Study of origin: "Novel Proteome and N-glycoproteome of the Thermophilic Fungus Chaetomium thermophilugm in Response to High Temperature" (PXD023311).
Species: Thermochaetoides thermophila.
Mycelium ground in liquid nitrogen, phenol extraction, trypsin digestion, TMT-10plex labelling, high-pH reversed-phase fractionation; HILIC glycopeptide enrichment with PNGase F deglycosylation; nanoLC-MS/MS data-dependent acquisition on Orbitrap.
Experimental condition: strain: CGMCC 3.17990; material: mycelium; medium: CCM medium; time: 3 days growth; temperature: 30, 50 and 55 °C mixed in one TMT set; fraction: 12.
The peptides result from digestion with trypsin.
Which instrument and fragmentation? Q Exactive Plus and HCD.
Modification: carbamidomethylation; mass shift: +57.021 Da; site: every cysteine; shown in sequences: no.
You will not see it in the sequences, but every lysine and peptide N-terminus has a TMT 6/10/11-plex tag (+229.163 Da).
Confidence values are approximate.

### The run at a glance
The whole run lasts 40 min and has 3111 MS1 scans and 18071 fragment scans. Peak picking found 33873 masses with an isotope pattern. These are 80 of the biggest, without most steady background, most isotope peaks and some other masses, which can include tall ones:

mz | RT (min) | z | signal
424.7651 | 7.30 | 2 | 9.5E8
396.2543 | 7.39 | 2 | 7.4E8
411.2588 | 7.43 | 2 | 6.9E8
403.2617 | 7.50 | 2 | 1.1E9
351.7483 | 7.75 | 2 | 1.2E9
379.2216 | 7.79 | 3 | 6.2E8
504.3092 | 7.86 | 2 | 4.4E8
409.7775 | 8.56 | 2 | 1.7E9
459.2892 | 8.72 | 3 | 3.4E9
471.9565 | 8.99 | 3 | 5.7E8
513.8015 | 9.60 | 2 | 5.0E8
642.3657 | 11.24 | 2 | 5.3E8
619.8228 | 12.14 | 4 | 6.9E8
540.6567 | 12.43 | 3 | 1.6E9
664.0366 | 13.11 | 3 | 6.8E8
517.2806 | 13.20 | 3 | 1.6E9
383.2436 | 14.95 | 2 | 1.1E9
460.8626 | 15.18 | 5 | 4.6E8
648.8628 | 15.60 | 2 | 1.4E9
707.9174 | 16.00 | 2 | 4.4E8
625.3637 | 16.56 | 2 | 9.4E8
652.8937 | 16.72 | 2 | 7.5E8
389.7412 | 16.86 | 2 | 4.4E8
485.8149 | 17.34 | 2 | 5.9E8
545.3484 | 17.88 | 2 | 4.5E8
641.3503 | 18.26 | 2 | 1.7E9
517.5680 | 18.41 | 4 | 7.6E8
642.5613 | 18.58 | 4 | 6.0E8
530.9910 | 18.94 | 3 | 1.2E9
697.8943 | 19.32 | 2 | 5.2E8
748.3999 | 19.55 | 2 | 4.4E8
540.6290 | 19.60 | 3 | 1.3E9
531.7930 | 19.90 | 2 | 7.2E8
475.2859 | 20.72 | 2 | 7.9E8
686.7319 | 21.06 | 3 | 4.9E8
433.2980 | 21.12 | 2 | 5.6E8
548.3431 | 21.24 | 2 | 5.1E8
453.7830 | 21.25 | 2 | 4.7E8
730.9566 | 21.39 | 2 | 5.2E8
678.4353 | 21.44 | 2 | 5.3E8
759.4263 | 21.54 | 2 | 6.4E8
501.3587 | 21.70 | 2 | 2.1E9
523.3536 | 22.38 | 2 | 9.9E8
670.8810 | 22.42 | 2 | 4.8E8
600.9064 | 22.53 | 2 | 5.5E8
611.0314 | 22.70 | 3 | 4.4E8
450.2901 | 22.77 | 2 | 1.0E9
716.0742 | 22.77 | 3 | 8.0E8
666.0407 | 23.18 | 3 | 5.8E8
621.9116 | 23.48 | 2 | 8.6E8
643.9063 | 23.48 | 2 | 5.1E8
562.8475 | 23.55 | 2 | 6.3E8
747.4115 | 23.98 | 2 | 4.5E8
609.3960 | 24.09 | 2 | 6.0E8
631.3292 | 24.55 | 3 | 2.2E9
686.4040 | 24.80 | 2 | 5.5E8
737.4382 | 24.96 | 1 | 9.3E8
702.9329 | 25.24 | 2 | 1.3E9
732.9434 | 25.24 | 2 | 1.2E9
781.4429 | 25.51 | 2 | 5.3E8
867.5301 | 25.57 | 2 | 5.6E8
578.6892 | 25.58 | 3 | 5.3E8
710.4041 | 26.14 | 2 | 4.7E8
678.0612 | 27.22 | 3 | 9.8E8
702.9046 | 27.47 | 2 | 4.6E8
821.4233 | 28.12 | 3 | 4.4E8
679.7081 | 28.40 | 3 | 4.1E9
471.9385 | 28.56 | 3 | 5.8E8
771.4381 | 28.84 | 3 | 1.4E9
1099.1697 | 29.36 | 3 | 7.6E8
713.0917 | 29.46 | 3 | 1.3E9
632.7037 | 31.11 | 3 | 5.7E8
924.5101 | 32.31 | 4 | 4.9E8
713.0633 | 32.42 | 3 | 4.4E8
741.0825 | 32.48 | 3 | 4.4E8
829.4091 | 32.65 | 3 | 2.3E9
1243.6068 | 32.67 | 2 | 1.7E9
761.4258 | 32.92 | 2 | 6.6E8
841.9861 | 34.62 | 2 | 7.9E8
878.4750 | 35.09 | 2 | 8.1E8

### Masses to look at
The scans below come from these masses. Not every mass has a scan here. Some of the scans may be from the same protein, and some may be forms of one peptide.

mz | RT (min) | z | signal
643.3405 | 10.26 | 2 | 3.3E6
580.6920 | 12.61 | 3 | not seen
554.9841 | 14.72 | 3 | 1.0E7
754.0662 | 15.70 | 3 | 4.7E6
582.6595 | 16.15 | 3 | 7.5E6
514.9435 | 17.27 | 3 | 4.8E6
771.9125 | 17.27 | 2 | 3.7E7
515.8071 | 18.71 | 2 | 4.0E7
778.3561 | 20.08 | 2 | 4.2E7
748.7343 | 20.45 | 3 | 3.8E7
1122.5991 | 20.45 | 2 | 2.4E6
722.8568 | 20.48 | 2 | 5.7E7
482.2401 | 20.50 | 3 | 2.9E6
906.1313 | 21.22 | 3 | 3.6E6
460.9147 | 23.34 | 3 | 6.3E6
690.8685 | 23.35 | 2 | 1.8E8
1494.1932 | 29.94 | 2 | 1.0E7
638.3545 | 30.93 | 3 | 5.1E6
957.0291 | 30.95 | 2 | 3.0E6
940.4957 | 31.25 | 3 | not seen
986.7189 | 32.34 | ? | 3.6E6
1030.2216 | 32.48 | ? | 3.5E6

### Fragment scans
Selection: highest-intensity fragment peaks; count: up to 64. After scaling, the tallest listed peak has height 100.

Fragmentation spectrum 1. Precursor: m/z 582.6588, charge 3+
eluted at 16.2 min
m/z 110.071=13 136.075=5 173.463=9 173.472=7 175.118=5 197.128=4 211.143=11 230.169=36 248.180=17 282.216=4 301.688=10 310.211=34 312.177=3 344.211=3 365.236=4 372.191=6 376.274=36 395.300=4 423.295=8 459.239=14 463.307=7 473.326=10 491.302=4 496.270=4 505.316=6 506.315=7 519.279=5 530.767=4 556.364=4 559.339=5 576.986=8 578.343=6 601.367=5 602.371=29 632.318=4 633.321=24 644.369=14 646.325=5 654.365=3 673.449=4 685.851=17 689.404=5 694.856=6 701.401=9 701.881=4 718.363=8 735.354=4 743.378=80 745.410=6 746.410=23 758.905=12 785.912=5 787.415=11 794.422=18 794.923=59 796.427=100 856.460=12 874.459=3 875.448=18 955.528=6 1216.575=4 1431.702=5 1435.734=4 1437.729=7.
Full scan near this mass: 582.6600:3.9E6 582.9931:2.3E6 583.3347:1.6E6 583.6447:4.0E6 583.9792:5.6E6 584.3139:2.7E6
Top hit: NDFEKYDK (prob. 90%)
Marked peaks: y(1) 376.274, intact tag 230.169, b(7)(2+) 685.851, b(2) 459.239, y(6)(2+) 644.369, precursor-NH3(3+) 576.986, y(4)(2+) 506.315, immonium Y 136.075, b(4) 735.354, y(7)(2+) 701.881, y(2) 491.302, y(3) 654.365, b(1) 344.211

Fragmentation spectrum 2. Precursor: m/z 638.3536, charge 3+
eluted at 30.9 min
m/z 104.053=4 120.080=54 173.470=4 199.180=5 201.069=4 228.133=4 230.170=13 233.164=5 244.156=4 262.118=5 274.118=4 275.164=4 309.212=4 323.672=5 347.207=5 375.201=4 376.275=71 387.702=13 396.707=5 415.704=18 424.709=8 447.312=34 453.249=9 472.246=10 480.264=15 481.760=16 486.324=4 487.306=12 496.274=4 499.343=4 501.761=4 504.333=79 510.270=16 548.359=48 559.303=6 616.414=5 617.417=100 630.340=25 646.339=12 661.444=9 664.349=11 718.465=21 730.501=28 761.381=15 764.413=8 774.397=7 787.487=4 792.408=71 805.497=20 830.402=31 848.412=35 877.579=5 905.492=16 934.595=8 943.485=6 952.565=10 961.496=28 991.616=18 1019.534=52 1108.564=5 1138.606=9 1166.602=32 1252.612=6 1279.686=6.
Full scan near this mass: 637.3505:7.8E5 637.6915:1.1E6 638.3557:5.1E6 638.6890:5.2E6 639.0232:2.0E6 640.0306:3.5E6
Top hit: SQGGAMSIFSGLTAK (prob. 99%)
Marked peaks: y(1) 376.275, immonium F 120.080, y(3) 548.359, b(7) 848.412, y(2) 447.312, b(7)-H2O 830.402, b(8) 961.496, b(5) 630.340, y(5) 718.465, y(6) 805.497, b(6) 761.381, intact tag 230.170, y(7) 952.565, y(4) 661.444, b(4) 559.303, b(11) 1252.612, b(8)-H2O 943.485, b(9) 1108.564, y(6)-H2O 787.487, immonium M 104.053

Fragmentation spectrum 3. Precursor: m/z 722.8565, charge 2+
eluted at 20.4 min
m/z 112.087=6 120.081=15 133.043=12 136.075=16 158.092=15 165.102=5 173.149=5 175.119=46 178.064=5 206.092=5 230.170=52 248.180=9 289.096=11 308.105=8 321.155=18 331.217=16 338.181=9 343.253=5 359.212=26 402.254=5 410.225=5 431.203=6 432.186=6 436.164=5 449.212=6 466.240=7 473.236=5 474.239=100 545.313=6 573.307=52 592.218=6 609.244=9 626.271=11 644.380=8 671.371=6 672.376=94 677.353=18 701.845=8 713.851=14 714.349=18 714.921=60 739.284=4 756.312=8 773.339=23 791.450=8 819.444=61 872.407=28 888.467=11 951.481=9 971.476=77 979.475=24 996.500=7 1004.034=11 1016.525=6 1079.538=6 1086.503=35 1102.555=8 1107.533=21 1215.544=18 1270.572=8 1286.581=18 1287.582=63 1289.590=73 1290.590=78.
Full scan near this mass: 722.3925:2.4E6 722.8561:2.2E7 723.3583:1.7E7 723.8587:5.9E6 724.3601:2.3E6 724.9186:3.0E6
Top hit: EDVVFCQYR (prob. 99%)
Marked peaks: b(2) 474.239, b(4) 672.376, y(7) 971.476, b(5) 819.444, b(3) 573.307, intact tag 230.170, y(1) 175.119, y(8) 1086.503, y(6) 872.407, b(1) 359.212, b(6) 979.475, y(5) 773.339, b(7) 1107.533, precursor-NH3(2+) 714.349, y(2)-NH3 321.155, a(1) 331.217, immonium Y 136.075, y(1)-NH3 158.092, immonium F 120.081, precursor-H2O(2+) 713.851, immonium C(cam) 133.043, int CQ 289.096, y(4) 626.271, y(4)-NH3 609.244, a(6) 951.481, y(2) 338.181, a(4) 644.380, a(5) 791.450, y(5)-NH3 756.312, int FC 308.105, y(3) 466.240, a(3) 545.313, y(3)-NH3 449.212, a(7) 1079.538, immonium R-NH3 112.087, int FCQ 436.164

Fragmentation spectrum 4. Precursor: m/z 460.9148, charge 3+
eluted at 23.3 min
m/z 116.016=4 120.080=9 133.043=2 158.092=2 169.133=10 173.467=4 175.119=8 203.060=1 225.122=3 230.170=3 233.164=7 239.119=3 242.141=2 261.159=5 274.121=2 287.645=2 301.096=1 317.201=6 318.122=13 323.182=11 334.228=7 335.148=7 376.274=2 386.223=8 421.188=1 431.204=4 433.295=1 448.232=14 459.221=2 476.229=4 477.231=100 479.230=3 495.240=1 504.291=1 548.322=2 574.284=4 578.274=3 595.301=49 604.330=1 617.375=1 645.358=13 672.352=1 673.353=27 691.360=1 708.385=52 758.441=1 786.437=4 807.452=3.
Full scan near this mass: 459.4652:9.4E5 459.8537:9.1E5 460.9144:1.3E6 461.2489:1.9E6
Top hit: SCPVIFICR (prob. 99%)
Marked peaks: b(2) 477.231, y(5) 708.385, y(4) 595.301, b(4) 673.353, y(3) 448.232, a(4) 645.358, y(2)-NH3 318.122, immonium F 120.080, y(1) 175.119, y(2) 335.148, int IF-CO 233.164, b(1) 317.201, int IF 261.159, b(5) 786.437, y(3)-NH3 431.204, b(3) 574.284, intact tag 230.170, y(4)-NH3 578.274, y(6) 807.452, b(2)-H2O 459.221, immonium C(cam) 133.043, int IC 274.121, y(1)-NH3 158.092, a(5) 758.441, int FIC 421.188, y(5)-NH3 691.360

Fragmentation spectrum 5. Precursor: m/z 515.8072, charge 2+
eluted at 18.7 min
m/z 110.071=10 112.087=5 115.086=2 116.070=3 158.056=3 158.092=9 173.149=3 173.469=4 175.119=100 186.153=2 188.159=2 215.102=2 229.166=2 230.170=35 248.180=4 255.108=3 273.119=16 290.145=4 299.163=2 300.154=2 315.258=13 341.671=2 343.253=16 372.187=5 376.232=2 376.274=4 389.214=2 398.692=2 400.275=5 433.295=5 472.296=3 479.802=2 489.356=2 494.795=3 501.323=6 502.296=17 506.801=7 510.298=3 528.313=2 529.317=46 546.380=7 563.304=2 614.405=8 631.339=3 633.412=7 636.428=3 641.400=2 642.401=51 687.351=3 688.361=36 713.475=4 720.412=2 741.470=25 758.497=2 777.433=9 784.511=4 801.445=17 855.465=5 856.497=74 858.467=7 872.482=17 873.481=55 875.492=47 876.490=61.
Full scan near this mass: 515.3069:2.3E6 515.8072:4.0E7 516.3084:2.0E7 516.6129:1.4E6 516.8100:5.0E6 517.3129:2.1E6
Top hit: IGEIVDR (prob. 85%) / LGELVDR (prob. 10%)
Marked peaks, taking the likeliest candidate: y(1) 175.119, b(6) 856.497, b(4) 642.401, b(3) 529.317, y(6) 688.361, intact tag 230.170, b(5) 741.470, y(4) 502.296, y(2)-NH3 273.119, b(1) 343.253, a(1) 315.258, y(1)-NH3 158.092, a(4) 614.405, precursor-H2O(2+) 506.801, a(3) 501.323, y(3)-NH3 372.187, b(2) 400.275, immonium R-NH3 112.087, y(2) 290.145, a(5) 713.475, y(5) 631.339, int GEI 300.154, int VD 215.102, y(3) 389.214

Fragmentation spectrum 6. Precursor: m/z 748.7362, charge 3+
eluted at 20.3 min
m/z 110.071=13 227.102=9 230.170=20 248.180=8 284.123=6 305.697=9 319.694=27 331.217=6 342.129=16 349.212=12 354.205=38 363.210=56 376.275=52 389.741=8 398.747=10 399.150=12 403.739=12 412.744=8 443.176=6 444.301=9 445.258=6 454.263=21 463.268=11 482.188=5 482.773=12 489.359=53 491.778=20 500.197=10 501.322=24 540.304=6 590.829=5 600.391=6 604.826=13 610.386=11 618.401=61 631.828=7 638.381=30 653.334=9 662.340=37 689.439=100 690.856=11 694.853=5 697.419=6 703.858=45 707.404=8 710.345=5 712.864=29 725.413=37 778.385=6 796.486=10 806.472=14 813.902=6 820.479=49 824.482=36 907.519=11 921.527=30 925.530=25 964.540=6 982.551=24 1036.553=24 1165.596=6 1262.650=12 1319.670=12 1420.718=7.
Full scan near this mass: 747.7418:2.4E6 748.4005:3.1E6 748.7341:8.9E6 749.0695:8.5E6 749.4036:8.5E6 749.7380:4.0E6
Top hit: TIGHSVTGPEDTMAELK (prob. 99%)
Marked peaks: y(4) 689.439, y(3) 618.401, b(5)(2+) 363.210, y(2) 489.359, y(1) 376.275, y(5) 820.479, b(12)-H2O(2+) 703.858, b(5)-H2O(2+) 354.205, b(11)(2+) 662.340, b(5) 725.413, b(6) 824.482, y(6) 921.527, b(4) 638.381, b(12)(2+) 712.864, b(4)(2+) 319.694, b(7) 925.530, y(7) 1036.553, b(8) 982.551, b(3) 501.322, b(7)-H2O(2+) 454.263, b(8)(2+) 491.778, intact tag 230.170, int PED 342.129, b(6)-H2O 806.472, b(10)(2+) 604.826, immonium H 110.071, y(10) 1319.670, b(8)-H2O(2+) 482.773, y(9) 1262.650, b(6)-H2O(2+) 403.739, int GPED 399.150, b(7)-H2O 907.519, b(7)(2+) 463.268, a(4) 610.386, a(6) 796.486, b(2) 444.301, int PE 227.102, b(11)-H2O(2+) 653.334, b(5)-H2O 707.404, b(6)(2+) 412.744, y(11) 1420.718, y(9)(2+) 631.828, y(8) 1165.596, a(5) 697.419, b(14)(2+) 813.902, y(3)-H2O 600.391, b(8)-H2O 964.540, int GPE 284.123, b(1) 331.217, int PEDT 443.176, b(9)(2+) 540.304, b(13)(2+) 778.385

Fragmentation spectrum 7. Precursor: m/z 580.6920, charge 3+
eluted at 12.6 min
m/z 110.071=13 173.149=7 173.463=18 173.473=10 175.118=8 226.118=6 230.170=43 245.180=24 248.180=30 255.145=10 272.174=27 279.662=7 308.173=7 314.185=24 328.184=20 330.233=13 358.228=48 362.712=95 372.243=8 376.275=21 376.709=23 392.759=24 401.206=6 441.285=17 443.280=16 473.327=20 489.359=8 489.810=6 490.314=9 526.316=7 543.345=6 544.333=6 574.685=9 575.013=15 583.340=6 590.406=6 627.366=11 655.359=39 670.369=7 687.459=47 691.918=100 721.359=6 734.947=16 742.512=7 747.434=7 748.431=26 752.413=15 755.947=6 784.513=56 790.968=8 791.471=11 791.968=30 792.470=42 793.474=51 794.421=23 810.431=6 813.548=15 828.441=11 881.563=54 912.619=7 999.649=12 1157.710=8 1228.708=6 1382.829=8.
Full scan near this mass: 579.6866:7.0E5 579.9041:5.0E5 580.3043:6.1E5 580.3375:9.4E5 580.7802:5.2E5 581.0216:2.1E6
Top hit: QPQSASVALKPR (prob. 90%)
Marked peaks: y(11)(2+) 691.918, b(1) 358.228, intact tag 230.170, y(2) 272.174, b(10)(2+) 734.947, y(5) 813.548, precursor-NH3(3+) 575.013, a(1) 330.233, y(7) 999.649, b(6) 828.441, y(2)-NH3 255.145, precursor-H2O(3+) 574.685, y(9) 1157.710, y(1) 175.118, y(11) 1382.829, y(6) 912.619, b(4) 670.369, y(4) 742.512, b(3) 583.340, b(6)-H2O 810.431

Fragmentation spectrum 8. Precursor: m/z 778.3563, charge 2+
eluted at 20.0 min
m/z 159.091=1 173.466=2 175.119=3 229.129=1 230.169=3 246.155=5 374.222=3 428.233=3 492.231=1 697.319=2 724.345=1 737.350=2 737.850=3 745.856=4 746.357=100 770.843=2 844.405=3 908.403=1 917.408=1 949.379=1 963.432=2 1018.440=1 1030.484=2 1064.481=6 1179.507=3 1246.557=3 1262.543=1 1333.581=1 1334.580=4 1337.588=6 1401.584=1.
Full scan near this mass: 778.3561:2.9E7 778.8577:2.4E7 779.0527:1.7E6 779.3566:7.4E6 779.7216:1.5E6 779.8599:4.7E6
Top hit: unassigned

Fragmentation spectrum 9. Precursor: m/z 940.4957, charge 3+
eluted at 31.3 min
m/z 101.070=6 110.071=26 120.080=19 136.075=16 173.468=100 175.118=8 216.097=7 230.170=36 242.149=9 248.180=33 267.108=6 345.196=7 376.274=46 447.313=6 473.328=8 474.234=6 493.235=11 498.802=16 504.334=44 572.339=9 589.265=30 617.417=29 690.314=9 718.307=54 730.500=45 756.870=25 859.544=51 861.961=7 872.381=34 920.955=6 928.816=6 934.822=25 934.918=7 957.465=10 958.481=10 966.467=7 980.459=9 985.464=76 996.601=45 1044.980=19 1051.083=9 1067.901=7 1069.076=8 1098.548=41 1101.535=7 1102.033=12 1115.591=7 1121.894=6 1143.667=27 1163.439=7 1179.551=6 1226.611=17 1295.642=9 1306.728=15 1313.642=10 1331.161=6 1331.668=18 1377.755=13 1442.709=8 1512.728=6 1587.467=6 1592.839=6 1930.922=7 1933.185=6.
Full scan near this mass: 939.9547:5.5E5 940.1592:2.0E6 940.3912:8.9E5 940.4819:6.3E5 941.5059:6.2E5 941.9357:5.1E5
Top hit: DEDEPGILQSQAYFHELIQK picked at isotope +1 (prob. 99%)
Marked peaks: b(7) 985.464, b(4) 718.307, y(5) 859.544, y(1) 376.274, y(6) 996.601, y(4) 730.500, y(2) 504.334, b(8) 1098.548, intact tag 230.170, b(6) 872.381, b(3) 589.265, y(3) 617.417, y(7) 1143.667, immonium H 110.071, b(16)(2+) 1044.980, immonium F 120.080, b(9) 1226.611, y(6)(2+) 498.802, immonium Y 136.075, y(8) 1306.728, y(9) 1377.755, b(17)(2+) 13C 1102.033, a(7) 957.465, b(10) 1313.642, y(16)(2+) 1051.083, b(15)(2+) 980.459, a(4) 690.314, int LQ 242.149, y(7)(2+) 572.339, b(10)-H2O 1295.642, int QS 216.097, y(17)(2+) 1115.591, b(17)(2+) 1101.535, b(1) 345.196, immonium Q 101.070, y(11) 1592.839, b(12) 1512.728, int HE 267.108, b(2) 474.234

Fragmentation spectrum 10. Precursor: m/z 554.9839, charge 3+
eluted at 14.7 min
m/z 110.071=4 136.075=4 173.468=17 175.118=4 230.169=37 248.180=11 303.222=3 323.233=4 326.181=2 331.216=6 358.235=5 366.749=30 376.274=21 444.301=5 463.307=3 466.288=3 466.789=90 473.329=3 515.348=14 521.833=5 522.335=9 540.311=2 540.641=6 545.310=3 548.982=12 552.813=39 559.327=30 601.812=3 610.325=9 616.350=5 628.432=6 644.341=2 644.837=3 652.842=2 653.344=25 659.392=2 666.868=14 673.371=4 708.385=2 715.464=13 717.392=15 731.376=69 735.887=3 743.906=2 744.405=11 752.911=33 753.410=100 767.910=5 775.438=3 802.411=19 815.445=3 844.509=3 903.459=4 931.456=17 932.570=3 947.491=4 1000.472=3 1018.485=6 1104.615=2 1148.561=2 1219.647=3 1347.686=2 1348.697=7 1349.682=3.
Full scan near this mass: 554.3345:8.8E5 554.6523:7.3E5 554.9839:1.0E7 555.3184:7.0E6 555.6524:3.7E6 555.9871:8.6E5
Top hit: TIDGDAESLRK (prob. 99%)
Marked peaks: y(6)(2+) 466.789, b(5) 731.376, y(8)(2+) 552.813, intact tag 230.169, y(4)(2+) 366.749, b(3) 559.327, y(1) 376.274, b(6) 802.411, b(7) 931.456, y(10)(2+) 666.868, y(2)-NH3 515.348, y(4)-NH3 715.464, precursor-H2O(3+) 548.982, y(9)(2+) 610.325, b(1) 331.216, b(8) 1018.485, y(3)-NH3 628.432, b(4) 616.350, b(2) 444.301, y(4)-NH3(2+) 358.235, a(7) 903.459, y(3)(2+) 323.233, a(1) 303.222, b(8)-H2O 1000.472, y(5)-NH3 844.509, b(10)(2+) 13C 644.837, y(9) 1219.647, y(6) 932.570, y(9)-NH3(2+) 601.812, y(8) 1104.615, b(10)(2+) 644.341

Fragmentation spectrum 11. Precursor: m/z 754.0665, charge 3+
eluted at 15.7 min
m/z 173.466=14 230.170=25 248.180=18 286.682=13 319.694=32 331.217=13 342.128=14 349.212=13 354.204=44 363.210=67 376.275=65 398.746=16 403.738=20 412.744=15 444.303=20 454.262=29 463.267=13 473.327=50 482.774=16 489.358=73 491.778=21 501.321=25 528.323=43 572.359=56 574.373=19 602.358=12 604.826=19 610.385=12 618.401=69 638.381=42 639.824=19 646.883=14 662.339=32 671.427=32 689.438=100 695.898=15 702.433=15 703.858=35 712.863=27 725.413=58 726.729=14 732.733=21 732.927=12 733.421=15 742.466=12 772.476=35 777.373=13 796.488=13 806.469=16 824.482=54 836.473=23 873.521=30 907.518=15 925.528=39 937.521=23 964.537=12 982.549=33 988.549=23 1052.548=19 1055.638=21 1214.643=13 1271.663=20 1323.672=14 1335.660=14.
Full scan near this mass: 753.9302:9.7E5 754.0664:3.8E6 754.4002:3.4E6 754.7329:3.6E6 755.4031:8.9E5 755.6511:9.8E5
Compared with scan 6, this peptide measures about 15.99 Da heavier. The peaks in common include scan 6's b(8)(2+), b(10)(2+), b(11)(2+), b(12)(2+), y(1), y(2), y(3) and y(4). Shifted by that mass, divided by the ion's charge: scan 6's y(5) to 836.473, y(6) to 937.521, y(7) to 1052.548, y(9)(2+) to 639.824, y(10) to 1335.660.
Top hit: TIGHSVTGPEDTM[Oxidation]AELK (prob. 99%)
Marked peaks: y(4) 689.438, y(2) 489.358, y(3) 618.401, b(5)(2+) 363.210, y(1) 376.275, b(5) 725.413, b(6) 824.482, a(3) 473.327, b(5)-H2O(2+) 354.204, b(4) 638.381, b(7) 925.528, y(5)-CH4SO 772.476, b(12)-H2O(2+) 703.858, b(8) 982.549, y(4)-H2O 671.427, b(11)(2+) 662.339, b(4)(2+) 319.694, y(6)-CH4SO 873.521, b(7)-H2O(2+) 454.262, b(12)(2+) 712.863, b(3) 501.321, intact tag 230.170, y(5) 836.473, y(7)-CH4SO 988.549, y(6) 937.521, precursor-CH4SO(3+) 732.733, b(8)(2+) 491.778, y(10)-CH4SO 1271.663, b(6)-H2O(2+) 403.738, b(2) 444.303, y(7) 1052.548, y(9)(2+) 639.824, b(10)(2+) 604.826, b(6)-H2O 806.469, b(8)-H2O(2+) 482.774, b(7)-H2O 907.518, b(6)(2+) 412.744, int PED 342.128, b(11) 1323.672, y(10) 1335.660, a(6) 796.488, b(7)(2+) 463.267, y(9)-CH4SO 1214.643, b(13)-H2O(2+) 777.373, b(1) 331.217, a(4) 610.385, b(8)-H2O 964.537

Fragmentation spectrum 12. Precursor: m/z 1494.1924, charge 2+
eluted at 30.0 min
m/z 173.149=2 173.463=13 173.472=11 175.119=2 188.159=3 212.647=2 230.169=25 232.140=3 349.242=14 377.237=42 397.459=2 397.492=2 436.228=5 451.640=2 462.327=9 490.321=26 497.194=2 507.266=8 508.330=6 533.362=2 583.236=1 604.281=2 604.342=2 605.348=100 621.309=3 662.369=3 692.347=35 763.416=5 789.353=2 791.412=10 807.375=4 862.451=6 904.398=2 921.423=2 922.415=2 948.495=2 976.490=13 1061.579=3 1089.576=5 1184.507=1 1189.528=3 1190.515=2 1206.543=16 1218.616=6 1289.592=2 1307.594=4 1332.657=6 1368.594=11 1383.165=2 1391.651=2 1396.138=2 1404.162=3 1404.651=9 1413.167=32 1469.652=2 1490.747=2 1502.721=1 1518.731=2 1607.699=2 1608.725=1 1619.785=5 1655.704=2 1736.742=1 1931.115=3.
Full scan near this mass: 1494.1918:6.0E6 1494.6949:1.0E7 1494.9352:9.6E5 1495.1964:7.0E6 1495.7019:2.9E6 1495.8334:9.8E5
Top hit: no confident match

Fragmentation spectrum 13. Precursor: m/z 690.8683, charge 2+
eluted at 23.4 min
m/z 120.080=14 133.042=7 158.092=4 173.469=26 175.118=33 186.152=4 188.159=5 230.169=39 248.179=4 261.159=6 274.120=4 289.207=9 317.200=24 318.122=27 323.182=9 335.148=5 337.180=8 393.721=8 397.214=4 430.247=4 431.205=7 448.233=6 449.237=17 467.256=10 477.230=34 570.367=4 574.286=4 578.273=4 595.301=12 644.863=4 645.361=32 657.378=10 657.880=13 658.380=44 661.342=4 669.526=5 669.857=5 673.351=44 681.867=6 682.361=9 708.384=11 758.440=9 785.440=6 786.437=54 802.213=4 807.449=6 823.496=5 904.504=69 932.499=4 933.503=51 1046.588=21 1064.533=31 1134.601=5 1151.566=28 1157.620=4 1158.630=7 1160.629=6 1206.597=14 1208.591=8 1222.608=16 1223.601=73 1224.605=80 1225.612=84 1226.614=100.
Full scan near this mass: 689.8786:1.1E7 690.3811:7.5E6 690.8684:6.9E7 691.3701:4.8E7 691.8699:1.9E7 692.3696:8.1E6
The same neutral mass as scan 4, in a different charge state and at about the same time. Shared peaks include scan 4's b(4), b(5), y(1), y(2), y(3), y(4), y(5) and y(6).
Top hit: SCPVIFICR (prob. 99%)
Marked peaks: y(7) 904.504, b(5) 786.437, b(6) 933.503, b(4) 673.351, intact tag 230.169, b(2) 477.230, y(1) 175.118, a(4) 645.361, y(8) 1064.533, y(2)-NH3 318.122, b(1) 317.200, b(7) 1046.588, a(2) 449.237, immonium F 120.080, y(4) 595.301, y(5) 708.384, a(5) 758.440, a(1) 289.207, precursor-NH3(2+) 682.361, immonium C(cam) 133.042, y(3)-NH3 431.205, int IF 261.159, y(3) 448.233, precursor-H2O(2+) 681.867, y(6) 807.449, y(2) 335.148, int IC 274.120, y(1)-NH3 158.092, int PVIFI 570.367, y(4)-NH3 578.273, b(3) 574.286

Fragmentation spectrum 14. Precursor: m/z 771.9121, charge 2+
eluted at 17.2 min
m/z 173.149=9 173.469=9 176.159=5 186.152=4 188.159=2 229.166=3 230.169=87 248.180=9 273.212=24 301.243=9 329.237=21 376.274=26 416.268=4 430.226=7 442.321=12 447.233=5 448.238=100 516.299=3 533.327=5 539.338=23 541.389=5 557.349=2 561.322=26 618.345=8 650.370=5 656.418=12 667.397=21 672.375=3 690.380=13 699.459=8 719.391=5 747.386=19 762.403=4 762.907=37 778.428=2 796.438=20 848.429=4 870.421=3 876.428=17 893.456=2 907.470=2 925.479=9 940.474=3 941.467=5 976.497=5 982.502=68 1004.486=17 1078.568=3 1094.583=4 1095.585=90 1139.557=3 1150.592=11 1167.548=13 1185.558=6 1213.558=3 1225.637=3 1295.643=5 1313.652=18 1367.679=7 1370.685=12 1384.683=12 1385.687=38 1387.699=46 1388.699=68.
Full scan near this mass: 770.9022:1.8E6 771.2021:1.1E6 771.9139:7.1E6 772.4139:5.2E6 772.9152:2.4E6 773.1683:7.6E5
Top hit: W[Dioxidation]IGEEQYK (prob. 90%)
Marked peaks: b(1) 448.238, y(7) 1095.585, intact tag 230.169, y(6) 982.502, precursor-H2O(2+) 762.907, b(2) 561.322, y(1) 376.274, y(2) 539.338, y(3) 667.397, y(4) 796.438, b(4) 747.386, b(5) 876.428, b(6) 1004.486, b(7) 1167.548, y(5) 925.479, b(3) 618.345, y(3)-NH3 650.370, a(4) 719.391, a(2) 533.327, a(6) 976.497, a(5) 848.429, a(7) 1139.557, y(7)-NH3 1078.568, y(4)-H2O 778.428, y(5)-H2O 907.470

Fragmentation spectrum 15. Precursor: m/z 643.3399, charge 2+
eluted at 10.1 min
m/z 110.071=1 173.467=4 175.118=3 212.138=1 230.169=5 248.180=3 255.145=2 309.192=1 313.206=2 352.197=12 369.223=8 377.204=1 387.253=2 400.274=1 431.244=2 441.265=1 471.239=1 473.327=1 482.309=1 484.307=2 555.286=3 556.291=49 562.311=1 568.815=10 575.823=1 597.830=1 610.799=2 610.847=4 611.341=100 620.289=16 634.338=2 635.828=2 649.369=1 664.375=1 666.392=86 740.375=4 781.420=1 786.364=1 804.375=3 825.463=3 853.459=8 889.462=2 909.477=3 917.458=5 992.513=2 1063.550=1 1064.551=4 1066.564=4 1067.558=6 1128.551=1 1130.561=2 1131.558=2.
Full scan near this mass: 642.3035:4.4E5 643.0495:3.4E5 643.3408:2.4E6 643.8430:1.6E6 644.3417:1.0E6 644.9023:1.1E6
Top hit: M[Oxidation]QDPSIPPR (prob. 99%)
Marked peaks: precursor-CH4SO(2+) 611.341, y(6) 666.392, b(3)-CH4SO 556.291, b(3) 620.289, y(3)-NH3 352.197, y(3) 369.223, b(6)-CH4SO 853.459, intact tag 230.169, b(6) 917.458, b(5)-CH4SO 740.375, y(8) 909.477, y(1) 175.118, b(5) 804.375, a(6) 889.462, y(2)-NH3 255.145, precursor-H2O(2+) 634.338, y(6)-NH3 649.369, y(7) 781.420, b(1) 377.204, y(4) 482.309, b(5)-H2O 786.364, b(2)-CH4SO 441.265

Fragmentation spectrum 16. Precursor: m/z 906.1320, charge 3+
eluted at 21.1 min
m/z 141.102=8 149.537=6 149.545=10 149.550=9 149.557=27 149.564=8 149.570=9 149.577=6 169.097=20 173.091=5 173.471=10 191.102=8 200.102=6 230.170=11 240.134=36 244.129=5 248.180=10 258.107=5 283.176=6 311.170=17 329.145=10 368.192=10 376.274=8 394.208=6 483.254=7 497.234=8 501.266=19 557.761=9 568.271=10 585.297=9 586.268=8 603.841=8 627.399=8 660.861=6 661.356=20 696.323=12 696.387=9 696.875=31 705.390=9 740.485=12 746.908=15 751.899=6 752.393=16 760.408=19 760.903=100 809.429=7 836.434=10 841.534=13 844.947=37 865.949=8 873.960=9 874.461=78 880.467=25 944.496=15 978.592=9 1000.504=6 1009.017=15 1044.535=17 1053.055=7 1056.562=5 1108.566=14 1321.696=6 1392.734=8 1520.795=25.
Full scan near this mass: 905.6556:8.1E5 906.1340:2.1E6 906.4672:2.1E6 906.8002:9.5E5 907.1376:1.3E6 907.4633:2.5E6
Top hit: VLNALTHNNN[Deamidated]AQPAAQEAQPAAATA (prob. 85%) / VLNALTHNN[Deamidated]NAQPAAQEAQPAAATA (prob. 5%) / VLNALTHN[Deamidated]NNAQPAAQEAQPAAATA (prob. 5%)
Marked peaks, taking the likeliest candidate: b(12)(2+) 760.903, b(14)(2+) 844.947, int PAA 240.134, b(11)(2+) 696.875, b(15)(2+) 880.467, b(12) 1520.795, b(10)(2+) 661.356, int PA 169.097, y(6) 501.266, b(18)(2+) 1044.535, int PAAA 311.170, b(12)-NH3(2+) 752.393, b(17)(2+) 1009.017, b(16)(2+) 944.496, b(19)(2+) 1108.566, b(6) 841.534, b(5) 740.485, intact tag 230.170, int AQPA 368.192, int AQE 329.145, int PAAQEA 568.271, b(14)-NH3(2+) 836.434, b(7) 978.592, b(9)(2+) 603.841, int PAAQE 497.234, y(2) 191.102, b(4) 627.399, b(11) 1392.734, int PA-CO 141.102, y(6)-H2O 483.254, b(13)(2+) 809.429, b(17)-NH3(2+) 1000.504, b(10) 1321.696, b(12)-H2O(2+) 751.899, int AQ 200.102, int QE 258.107, y(2)-H2O 173.091, y(3)-H2O 244.129

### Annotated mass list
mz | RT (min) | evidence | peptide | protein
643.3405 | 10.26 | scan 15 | M[Oxidation]QDPSIPPR | 2-oxoisovalerate dehydrogenase subunit alpha (G0S8V2)
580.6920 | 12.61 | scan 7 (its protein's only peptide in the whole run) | QPQSASVALKPR | Protein sip5 (G0S9N4) (rests on one peptide)
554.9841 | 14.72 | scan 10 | TIDGDAESLRK | Acyl-protein thioesterase 1 (G0S154)
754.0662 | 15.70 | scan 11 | TIGHSVTGPEDTM[Oxidation]AELK | Phosphomannomutase (G0SBJ8)
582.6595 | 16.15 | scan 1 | NDFEKYDK | Phosphomannomutase (G0SBJ8)
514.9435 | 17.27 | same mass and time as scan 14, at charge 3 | W[Dioxidation]IGEEQYK | Phosphomannomutase (G0SBJ8)
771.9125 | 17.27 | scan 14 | W[Dioxidation]IGEEQYK | Phosphomannomutase (G0SBJ8)
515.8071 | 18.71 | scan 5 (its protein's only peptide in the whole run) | IGEIVDR | Uncharacterized protein (G0SDE4) (rests on one peptide)
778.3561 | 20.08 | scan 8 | unlabelled | -
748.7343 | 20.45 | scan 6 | TIGHSVTGPEDTMAELK | Phosphomannomutase (G0SBJ8)
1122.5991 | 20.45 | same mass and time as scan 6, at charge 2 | TIGHSVTGPEDTMAELK | Phosphomannomutase (G0SBJ8)
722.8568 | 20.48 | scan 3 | EDVVFCQYR | 2-oxoisovalerate dehydrogenase subunit alpha (G0S8V2)
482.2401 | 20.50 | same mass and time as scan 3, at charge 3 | EDVVFCQYR | 2-oxoisovalerate dehydrogenase subunit alpha (G0S8V2)
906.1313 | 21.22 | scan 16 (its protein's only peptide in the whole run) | VLNALTHNNN[Deamidated]AQPAAQEAQPAAATA (site uncertain) | RNA recognition motif-containing protein (G0S940) (rests on one peptide)
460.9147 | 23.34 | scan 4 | SCPVIFICR | 2-oxoisovalerate dehydrogenase subunit alpha (G0S8V2)
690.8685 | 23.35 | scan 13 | SCPVIFICR | 2-oxoisovalerate dehydrogenase subunit alpha (G0S8V2)
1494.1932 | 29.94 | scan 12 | unlabelled | -
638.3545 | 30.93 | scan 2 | SQGGAMSIFSGLTAK | Acyl-protein thioesterase 1 (G0S154)
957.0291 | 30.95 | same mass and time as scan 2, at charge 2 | SQGGAMSIFSGLTAK | Acyl-protein thioesterase 1 (G0S154)
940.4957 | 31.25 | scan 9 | DEDEPGILQSQAYFHELIQK picked at isotope +1 | Acyl-protein thioesterase 1 (G0S154)
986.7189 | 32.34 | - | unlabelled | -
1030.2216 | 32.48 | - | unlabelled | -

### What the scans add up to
- Scans 1, 6, 11 and 14: 3 peptides of Phosphomannomutase (CTHT_0053830, G0SBJ8, Chaetomium thermophilum). These scans cover residues 102-109, 154-161 and 245-261 of its 266 residues.
- Scans 2, 9 and 10: 3 peptides of Acyl-protein thioesterase 1 (CTHT_0012390, G0S154, Chaetomium thermophilum). These scans cover residues 80-110 and 127-141 of its 245 residues.
- Scans 3, 4, 13 and 15: 3 peptides of 2-oxoisovalerate dehydrogenase subunit alpha (CTHT_0043530, G0S8V2, Chaetomium thermophilum). These scans cover residues 156-164, 233-241 and 268-276 of its 508 residues.